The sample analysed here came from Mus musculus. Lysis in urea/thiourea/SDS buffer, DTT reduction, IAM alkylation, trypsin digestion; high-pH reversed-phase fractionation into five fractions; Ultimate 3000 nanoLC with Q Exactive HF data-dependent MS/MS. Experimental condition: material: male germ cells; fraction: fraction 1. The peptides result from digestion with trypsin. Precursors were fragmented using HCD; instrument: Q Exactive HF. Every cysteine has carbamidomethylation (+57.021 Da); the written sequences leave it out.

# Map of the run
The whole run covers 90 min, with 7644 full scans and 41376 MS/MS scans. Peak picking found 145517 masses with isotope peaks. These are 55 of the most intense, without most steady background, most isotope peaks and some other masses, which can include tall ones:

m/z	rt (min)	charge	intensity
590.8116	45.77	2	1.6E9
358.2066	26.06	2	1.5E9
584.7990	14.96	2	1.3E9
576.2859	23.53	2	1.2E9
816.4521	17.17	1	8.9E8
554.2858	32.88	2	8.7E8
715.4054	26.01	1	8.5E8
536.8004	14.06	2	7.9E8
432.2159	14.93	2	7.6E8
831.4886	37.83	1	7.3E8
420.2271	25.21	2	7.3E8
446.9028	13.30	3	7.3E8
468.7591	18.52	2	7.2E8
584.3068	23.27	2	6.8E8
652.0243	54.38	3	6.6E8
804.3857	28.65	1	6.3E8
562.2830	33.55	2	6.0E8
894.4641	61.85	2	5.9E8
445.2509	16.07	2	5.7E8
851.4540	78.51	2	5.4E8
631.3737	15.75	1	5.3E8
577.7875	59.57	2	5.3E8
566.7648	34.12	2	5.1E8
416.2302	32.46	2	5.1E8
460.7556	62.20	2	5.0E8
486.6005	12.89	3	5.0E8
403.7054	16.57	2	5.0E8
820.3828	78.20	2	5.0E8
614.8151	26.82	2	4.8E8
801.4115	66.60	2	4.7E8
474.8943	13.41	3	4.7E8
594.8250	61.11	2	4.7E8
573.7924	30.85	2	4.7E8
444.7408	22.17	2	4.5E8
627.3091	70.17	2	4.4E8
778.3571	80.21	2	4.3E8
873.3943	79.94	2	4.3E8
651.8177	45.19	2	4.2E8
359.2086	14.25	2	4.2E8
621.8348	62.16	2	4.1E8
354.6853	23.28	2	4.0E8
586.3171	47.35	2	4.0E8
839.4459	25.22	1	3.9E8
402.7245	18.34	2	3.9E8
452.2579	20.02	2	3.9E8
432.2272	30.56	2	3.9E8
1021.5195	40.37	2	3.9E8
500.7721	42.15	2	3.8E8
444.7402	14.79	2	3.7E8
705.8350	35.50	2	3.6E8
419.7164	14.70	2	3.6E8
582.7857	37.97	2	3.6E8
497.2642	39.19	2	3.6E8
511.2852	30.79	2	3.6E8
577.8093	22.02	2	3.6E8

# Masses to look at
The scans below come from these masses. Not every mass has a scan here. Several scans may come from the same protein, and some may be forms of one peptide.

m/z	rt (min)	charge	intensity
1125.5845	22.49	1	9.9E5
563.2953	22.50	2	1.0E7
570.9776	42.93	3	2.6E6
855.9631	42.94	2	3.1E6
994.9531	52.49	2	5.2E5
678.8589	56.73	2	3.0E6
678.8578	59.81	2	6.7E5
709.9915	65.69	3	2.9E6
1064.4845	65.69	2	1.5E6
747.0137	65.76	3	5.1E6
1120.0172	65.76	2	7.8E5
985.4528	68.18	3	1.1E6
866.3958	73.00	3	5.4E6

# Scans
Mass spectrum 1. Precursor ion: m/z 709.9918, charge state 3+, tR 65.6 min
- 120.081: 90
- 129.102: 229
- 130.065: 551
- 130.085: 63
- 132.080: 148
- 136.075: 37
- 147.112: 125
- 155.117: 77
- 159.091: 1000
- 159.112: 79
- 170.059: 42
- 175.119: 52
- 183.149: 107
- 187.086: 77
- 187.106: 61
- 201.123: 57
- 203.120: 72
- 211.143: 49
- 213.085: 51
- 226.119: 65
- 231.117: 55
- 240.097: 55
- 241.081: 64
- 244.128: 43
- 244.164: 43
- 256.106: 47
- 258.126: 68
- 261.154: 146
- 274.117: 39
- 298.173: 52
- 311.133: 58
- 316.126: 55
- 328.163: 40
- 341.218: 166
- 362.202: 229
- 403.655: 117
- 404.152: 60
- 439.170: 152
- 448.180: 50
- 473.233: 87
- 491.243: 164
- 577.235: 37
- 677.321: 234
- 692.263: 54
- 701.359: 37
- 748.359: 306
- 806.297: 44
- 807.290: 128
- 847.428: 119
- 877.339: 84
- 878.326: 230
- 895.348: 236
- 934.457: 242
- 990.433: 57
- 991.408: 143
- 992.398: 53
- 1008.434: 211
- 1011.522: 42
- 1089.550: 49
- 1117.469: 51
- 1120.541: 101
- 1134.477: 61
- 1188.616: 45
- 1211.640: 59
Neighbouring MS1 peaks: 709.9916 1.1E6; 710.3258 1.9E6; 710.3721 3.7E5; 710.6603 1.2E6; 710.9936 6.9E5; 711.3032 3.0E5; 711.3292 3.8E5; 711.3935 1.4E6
Peak labels:
mz,ion
147.112,y1
261.154,y2
362.202,y3
491.243,y4
677.321,y5
748.359,y6
847.428,y7
934.457,y8
1120.541,y9
895.348,b8
448.180,b8++
1008.434,b9
129.102,y1-H2O
130.085,y1-NH3
244.128,y2-NH3
473.233,y4-H2O
240.097,b2-H2O
241.081,b2-NH3
577.235,b5-NH3
692.263,b6-NH3
806.297,b7-H2O
807.290,b7-NH3
403.655,b7-H2O++
877.339,b8-H2O
878.326,b8-NH3
439.170,b8-H2O++
991.408,b9-NH3
159.112,SV-CO internal
187.106,SV internal
256.106,WS-H2O internal
274.117,WS internal
316.126,WE internal
159.091,immonium W
Top hit: QEQAHDDAIWSVAWETNK (99%)
Source protein: Superkiller complex protein 8 (Skic8, Q9ERF3)

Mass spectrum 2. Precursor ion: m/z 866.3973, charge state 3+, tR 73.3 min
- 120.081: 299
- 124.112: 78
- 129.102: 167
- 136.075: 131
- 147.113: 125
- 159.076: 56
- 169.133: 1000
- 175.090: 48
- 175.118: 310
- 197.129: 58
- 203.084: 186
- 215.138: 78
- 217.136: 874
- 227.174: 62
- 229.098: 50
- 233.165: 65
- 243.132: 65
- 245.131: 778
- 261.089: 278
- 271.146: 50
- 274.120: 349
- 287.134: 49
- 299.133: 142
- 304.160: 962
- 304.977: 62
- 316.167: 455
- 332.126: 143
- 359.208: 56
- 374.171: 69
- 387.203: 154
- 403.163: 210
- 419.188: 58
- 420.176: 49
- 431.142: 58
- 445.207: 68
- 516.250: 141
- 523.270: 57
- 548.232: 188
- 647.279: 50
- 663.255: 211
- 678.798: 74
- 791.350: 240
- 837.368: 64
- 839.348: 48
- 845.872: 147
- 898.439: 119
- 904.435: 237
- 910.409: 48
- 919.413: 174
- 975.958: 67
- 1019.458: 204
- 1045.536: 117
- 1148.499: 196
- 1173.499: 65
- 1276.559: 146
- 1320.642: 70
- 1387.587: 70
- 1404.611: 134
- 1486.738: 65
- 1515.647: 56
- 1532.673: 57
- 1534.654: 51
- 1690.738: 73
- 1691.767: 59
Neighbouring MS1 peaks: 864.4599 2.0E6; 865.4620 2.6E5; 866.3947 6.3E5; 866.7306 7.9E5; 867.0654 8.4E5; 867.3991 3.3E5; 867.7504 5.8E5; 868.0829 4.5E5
Peak labels:
mz,ion
175.118,y1
304.160,y2
419.188,y3
548.232,y4
663.255,y5
332.126,y5++
791.350,y6
904.435,y7
1019.458,y8
1148.499,y9
1276.559,y10
1404.611,y11
1532.673,y12
1690.738,y14
845.872,y14++
919.413,y15++
975.958,y16++
245.131,b2
316.167,b3
387.203,b4
647.279,b6
287.134,y2-NH3
1387.587,y11-NH3
1515.647,y12-NH3
837.368,y14-NH3++
910.409,y15-H2O++
217.136,a2
359.208,a4
159.076,SA internal
175.090,MA-CO internal
203.084,MA internal
215.138,EI-CO internal
243.132,EI internal
261.089,ME internal
274.120,MAA internal
374.171,MEI internal
403.163,AAME internal
445.207,AMEI internal
120.081,immonium F
Top hit: LMAAMEIFSAQQQEDIKDEDER (99%)
Source protein: FAS-associated factor 1 (Faf1, P54731)

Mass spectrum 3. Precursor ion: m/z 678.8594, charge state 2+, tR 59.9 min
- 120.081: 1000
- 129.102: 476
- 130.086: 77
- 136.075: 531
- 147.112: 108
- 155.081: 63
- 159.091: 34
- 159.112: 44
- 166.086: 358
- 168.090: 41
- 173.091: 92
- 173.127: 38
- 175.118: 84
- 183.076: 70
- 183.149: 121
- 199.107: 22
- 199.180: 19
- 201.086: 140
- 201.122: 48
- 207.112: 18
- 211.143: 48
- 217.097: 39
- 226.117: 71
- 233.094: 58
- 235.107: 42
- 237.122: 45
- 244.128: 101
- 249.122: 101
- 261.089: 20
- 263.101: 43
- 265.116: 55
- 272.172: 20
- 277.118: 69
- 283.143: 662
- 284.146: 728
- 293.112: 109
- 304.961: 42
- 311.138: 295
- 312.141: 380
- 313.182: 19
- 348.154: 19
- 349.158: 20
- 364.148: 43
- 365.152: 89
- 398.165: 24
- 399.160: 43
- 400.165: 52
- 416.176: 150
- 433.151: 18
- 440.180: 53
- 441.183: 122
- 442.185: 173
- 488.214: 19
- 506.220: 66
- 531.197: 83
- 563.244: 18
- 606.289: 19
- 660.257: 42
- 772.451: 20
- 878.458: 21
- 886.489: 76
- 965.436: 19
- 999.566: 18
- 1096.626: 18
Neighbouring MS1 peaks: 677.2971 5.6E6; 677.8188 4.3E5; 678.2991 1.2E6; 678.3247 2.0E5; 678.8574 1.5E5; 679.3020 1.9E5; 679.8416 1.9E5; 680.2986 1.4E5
Peak labels:
mz,ion
147.112,y1
772.451,y7
886.489,y8
999.566,y9
1096.626,y10
261.089,b2
129.102,y1-H2O
130.086,y1-NH3
233.094,a2
Top hit: MEPLNN[Deamidated]LQVAVK (50%)
Source protein: AP-1 complex subunit beta-1 (Ap1b1, O35643) (or a close relative), if the peptide is right

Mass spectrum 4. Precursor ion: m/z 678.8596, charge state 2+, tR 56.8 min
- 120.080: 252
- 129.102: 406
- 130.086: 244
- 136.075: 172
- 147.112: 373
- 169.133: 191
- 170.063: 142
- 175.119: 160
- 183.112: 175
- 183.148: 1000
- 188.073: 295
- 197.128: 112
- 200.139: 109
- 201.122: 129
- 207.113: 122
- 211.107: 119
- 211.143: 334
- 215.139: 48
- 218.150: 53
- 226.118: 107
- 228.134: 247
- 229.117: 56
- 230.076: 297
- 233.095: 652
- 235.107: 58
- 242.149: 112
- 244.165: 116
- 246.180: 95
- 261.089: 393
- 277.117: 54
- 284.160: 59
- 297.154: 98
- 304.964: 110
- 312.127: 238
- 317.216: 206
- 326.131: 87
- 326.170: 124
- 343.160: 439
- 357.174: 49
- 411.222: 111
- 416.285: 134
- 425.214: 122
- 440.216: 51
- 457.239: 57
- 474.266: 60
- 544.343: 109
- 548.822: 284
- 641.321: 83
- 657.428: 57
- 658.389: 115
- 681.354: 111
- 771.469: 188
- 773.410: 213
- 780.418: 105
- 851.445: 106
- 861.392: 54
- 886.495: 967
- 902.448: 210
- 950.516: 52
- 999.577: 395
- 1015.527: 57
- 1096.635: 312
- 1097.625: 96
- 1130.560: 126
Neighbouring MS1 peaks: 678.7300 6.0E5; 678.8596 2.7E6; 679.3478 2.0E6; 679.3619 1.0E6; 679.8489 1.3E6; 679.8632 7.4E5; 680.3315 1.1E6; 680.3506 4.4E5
Peak labels:
mz,ion
147.112,y1
246.180,y2
317.216,y3
416.285,y4
544.343,y5
657.428,y6
771.469,y7
886.495,y8
999.577,y9
1096.635,y10
548.822,y10++
261.089,b2
129.102,y1-H2O
130.086,y1-NH3
233.095,a2
326.170,PLN[Deamidated] internal
343.160,LN[Deamidated]N internal
440.216,PLN[Deamidated]N internal
681.354,PLN[Deamidated]NLQ internal
Top hit: MEPLN[Deamidated]NLQVAVK (95%)
Source protein: AP-1 complex subunit beta-1 (Ap1b1, O35643) (or a close relative)

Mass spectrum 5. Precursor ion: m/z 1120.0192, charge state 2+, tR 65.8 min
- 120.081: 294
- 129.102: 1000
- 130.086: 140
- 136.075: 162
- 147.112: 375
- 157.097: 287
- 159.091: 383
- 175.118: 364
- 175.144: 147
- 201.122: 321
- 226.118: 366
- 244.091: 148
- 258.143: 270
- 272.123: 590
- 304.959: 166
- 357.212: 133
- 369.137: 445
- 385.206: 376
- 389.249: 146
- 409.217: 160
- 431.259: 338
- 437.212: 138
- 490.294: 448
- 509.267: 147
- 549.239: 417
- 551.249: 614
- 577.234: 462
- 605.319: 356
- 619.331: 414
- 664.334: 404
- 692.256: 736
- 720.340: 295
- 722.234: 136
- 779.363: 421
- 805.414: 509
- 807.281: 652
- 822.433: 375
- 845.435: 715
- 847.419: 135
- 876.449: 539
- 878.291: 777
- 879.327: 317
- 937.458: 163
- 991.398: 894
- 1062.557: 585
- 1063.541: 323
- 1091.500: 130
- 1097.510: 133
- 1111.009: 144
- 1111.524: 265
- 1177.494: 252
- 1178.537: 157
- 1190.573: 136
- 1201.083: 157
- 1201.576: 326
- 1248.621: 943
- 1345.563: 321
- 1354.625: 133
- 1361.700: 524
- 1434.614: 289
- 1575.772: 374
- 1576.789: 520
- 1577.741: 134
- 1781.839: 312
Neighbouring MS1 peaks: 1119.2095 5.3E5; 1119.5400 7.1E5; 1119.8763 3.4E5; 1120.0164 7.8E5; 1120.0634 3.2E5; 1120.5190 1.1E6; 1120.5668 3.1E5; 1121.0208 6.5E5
Peak labels:
mz,ion
147.112,y1
389.249,y3
490.294,y4
619.331,y5
805.414,y6
876.449,y7
1062.557,y9
1248.621,y10
1361.700,y11
369.137,b3
577.234,b5
692.256,b6
807.281,b7
991.398,b9
1177.494,b10
1434.614,b13
129.102,y1-H2O
130.086,y1-NH3
1781.839,y15-H2O
1345.563,b12-H2O
549.239,a5
1111.009,precursor-H2O++
1111.524,precursor-NH3++
258.143,SVA internal
159.091,immonium W
Top hit: [Gln->pyro-Glu]-QEQAHDDAIWSVAWETNKK (99%)
Source protein: Superkiller complex protein 8 (Skic8, Q9ERF3)

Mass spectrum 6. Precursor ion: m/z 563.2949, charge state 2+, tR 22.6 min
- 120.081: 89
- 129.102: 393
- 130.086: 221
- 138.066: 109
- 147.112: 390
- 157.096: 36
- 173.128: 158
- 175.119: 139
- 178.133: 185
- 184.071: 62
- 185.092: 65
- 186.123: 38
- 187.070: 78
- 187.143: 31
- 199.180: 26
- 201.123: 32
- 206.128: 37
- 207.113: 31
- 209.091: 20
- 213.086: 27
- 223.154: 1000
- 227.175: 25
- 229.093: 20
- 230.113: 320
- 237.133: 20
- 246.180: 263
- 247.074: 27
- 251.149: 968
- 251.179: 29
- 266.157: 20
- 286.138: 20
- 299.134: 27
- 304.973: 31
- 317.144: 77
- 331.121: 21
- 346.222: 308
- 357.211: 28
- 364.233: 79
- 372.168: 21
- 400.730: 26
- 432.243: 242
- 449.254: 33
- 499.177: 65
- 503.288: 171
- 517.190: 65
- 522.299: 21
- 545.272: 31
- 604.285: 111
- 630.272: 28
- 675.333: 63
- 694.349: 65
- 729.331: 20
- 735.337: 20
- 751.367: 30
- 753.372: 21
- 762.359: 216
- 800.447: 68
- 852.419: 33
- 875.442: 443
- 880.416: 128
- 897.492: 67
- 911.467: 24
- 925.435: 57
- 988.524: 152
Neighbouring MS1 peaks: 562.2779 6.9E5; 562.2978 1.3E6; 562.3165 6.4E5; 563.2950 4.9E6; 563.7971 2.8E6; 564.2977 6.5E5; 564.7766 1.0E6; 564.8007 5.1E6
Peak labels:
mz,ion
147.112,y1
246.180,y2
432.243,y4
604.285,y6
675.333,y7
762.359,y8
875.442,y9
988.524,y10
251.149,b2
364.233,b3
522.299,b5
694.349,b7
751.367,b8
880.416,b9
129.102,y1-H2O
130.086,y1-NH3
357.211,y3-H2O
346.222,b3-H2O
223.154,a2
852.419,a9
173.128,LS-CO internal
187.070,GE internal
199.180,LL-CO internal
201.123,LS internal
227.175,LL internal
286.138,GEV internal
331.121,SAGD internal
Top hit: HLLSAGDGEVK (99%)
Source protein: THO complex subunit 6 homolog (Thoc6, Q5U4D9)

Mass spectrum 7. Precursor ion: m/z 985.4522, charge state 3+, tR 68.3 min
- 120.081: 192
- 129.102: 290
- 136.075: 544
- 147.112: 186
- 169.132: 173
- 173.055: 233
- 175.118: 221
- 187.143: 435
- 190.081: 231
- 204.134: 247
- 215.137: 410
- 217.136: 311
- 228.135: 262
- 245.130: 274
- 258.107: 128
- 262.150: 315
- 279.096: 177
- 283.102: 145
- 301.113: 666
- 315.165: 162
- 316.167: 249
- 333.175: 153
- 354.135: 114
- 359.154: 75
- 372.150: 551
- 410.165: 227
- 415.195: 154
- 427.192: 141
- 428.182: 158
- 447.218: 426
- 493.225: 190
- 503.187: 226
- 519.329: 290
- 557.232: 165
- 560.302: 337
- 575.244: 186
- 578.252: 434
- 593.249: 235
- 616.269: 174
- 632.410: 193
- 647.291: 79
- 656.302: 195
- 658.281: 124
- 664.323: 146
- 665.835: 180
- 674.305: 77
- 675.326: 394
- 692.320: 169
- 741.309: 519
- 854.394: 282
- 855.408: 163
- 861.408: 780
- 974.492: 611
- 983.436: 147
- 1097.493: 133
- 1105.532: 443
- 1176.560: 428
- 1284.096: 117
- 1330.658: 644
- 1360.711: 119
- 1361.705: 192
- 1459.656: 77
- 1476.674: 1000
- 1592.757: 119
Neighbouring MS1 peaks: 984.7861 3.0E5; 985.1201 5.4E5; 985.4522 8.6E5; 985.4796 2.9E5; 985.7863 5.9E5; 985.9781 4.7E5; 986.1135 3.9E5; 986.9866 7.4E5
Peak labels:
mz,ion
175.118,y1
1097.493,y18++
1284.096,y21++
245.130,b2
316.167,b3
647.291,b6
1176.560,b11-NH3
217.136,a2
120.081,immonium F
Top hit: LMAAMEIFSAQQQEDIKDEDEREAR at M+1 (80%)
Source protein: FAS-associated factor 1 (Faf1, P54731), if the peptide is right

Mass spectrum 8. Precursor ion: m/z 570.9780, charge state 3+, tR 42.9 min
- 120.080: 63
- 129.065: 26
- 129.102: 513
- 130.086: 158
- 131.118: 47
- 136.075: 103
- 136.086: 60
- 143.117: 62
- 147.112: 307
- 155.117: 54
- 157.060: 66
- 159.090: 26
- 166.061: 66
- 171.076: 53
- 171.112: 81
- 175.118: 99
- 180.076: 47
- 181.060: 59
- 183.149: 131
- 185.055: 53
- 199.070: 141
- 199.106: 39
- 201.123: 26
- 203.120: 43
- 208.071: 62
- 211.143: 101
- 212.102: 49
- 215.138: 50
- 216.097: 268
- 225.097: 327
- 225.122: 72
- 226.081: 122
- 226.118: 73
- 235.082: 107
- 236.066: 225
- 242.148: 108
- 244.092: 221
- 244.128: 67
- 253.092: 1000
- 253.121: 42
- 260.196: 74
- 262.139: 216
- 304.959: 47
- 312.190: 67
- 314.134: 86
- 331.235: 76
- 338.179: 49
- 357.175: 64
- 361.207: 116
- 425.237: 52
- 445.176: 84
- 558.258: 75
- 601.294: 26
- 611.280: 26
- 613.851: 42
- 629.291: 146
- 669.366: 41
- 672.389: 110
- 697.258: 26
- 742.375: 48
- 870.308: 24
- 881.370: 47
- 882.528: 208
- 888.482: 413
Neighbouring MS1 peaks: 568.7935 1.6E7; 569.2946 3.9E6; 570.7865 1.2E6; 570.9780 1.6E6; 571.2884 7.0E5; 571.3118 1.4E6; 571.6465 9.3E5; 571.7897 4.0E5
Peak labels:
mz,ion
147.112,y1
262.139,y2
361.207,y3
672.389,y6
882.528,y8
613.851,y11++
244.092,b2
357.175,b3
129.102,y1-H2O
130.086,y1-NH3
244.128,y2-H2O
669.366,y12-NH3++
226.081,b2-H2O
216.097,a2
312.190,PIT internal
425.237,PLVD internal
Top hit: NELQTDKPITPLVDK (99%)
Source protein: Damage-control phosphatase ARMT1 (Armt1, A6H630)

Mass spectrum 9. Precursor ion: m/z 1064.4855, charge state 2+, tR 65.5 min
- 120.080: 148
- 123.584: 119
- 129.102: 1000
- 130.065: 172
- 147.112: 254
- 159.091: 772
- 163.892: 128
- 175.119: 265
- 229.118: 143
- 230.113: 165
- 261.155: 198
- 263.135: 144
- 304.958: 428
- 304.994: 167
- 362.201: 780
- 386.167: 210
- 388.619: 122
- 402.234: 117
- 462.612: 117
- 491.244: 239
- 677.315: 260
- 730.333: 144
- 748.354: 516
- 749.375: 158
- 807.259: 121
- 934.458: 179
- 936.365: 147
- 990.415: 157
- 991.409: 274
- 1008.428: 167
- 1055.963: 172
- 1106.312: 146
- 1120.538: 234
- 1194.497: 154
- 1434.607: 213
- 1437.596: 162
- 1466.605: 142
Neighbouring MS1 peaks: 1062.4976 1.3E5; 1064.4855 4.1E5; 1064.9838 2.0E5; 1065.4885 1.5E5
The same neutral mass as scan 1, in a different charge state and at about the same time. Shared peaks include scan 1's y1, y2, y3, y4, y5, y6, y8 and y9.
Peak labels:
mz,ion
147.112,y1
261.155,y2
362.201,y3
491.244,y4
677.315,y5
748.354,y6
934.458,y8
1120.538,y9
386.167,b3
1008.428,b9
1194.497,b10
129.102,y1-H2O
990.415,b9-H2O
991.409,b9-NH3
1434.607,b13-NH3
230.113,a2
1055.963,precursor-NH3++
159.091,immonium W
Top hit: QEQAHDDAIWSVAWETNK (99%)
Source protein: Superkiller complex protein 8 (Skic8, Q9ERF3)

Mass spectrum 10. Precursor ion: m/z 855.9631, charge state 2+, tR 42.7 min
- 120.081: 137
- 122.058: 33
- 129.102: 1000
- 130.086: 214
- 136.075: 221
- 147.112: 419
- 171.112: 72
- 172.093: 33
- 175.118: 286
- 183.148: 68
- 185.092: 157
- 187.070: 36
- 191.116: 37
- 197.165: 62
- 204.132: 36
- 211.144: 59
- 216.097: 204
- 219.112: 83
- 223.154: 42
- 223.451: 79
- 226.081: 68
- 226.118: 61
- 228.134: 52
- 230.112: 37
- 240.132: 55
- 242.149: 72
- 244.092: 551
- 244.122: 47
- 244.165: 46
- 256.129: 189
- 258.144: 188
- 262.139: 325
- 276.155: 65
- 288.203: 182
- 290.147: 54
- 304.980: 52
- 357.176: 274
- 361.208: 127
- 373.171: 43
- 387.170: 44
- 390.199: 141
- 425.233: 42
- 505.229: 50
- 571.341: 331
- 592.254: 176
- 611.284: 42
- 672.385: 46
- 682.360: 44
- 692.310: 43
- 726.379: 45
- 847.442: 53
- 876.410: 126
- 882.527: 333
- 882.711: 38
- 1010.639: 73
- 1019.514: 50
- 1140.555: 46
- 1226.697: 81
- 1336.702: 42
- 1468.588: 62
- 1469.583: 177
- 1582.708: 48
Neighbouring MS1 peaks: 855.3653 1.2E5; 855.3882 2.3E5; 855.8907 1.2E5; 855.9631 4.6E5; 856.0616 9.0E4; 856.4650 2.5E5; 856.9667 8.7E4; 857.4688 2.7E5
The same neutral mass as scan 8, at another charge and at about the same time. Shared peaks include scan 8's b2, b3, y1, y2, y3, y6 and y8.
Peak labels:
mz,ion
147.112,y1
262.139,y2
361.208,y3
571.341,y5
672.385,y6
882.527,y8
1226.697,y11
244.092,b2
357.176,b3
129.102,y1-H2O
130.086,y1-NH3
226.081,b2-H2O
216.097,a2
847.442,precursor-NH3++
Top hit: NELQTDKPITPLVDK (99%)
Source protein: Damage-control phosphatase ARMT1 (Armt1, A6H630)

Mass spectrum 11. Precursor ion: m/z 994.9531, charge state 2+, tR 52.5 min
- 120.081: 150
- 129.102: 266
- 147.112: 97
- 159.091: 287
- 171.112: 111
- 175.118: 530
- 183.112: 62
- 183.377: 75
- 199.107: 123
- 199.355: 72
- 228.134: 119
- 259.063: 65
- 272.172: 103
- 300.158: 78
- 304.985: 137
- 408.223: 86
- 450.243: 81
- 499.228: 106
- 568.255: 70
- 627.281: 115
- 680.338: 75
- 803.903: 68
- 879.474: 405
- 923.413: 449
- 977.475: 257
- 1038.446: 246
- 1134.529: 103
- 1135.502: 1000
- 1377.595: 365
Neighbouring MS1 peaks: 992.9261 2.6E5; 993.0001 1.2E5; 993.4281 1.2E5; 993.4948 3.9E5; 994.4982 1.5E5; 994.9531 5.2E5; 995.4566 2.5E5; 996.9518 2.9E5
Peak labels:
mz,ion
175.118,y1
450.243,y4
680.338,y6
923.413,y8
1038.446,y9
1135.502,y10
568.255,y10++
1377.595,y12
228.134,b2
408.223,b4-H2O
171.112,PT-CO internal
199.107,PT internal
499.228,NPTW internal
120.081,immonium F
159.091,immonium W
Top hit: LNPTWNQPN[Deamidated]QDTEAGFR (98%)
Source protein: MYG1 exonuclease (Myg1, Q9JK81)

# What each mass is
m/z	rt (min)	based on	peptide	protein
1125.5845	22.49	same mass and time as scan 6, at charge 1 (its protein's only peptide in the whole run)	HLLSAGDGEVK	Thoc6 (rests on one peptide)
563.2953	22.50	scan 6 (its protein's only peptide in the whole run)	HLLSAGDGEVK	Thoc6 (rests on one peptide)
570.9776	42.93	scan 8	NELQTDKPITPLVDK	Armt1
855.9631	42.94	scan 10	NELQTDKPITPLVDK	Armt1
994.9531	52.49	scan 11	LNPTWNQPN[Deamidated]QDTEAGFR	Myg1
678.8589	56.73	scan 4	MEPLN[Deamidated]NLQVAVK	Ap1b1 (or a close relative)
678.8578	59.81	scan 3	MEPLNN[Deamidated]LQVAVK (uncertain)	Ap1b1 (or a close relative), if the peptide is right
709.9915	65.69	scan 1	QEQAHDDAIWSVAWETNK	Skic8
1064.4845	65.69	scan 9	QEQAHDDAIWSVAWETNK	Skic8
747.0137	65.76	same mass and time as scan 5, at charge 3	[Gln->pyro-Glu]-QEQAHDDAIWSVAWETNKK	Skic8
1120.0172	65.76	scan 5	[Gln->pyro-Glu]-QEQAHDDAIWSVAWETNKK	Skic8
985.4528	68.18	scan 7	LMAAMEIFSAQQQEDIKDEDEREAR at M+1 (uncertain)	Faf1, if the peptide is right
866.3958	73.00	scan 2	LMAAMEIFSAQQQEDIKDEDER	Faf1

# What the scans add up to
- Scans 1, 5 and 9: 2 peptides of Superkiller complex protein 8 (Skic8, Q9ERF3). These scans cover residues 11-29 of its 305 residues.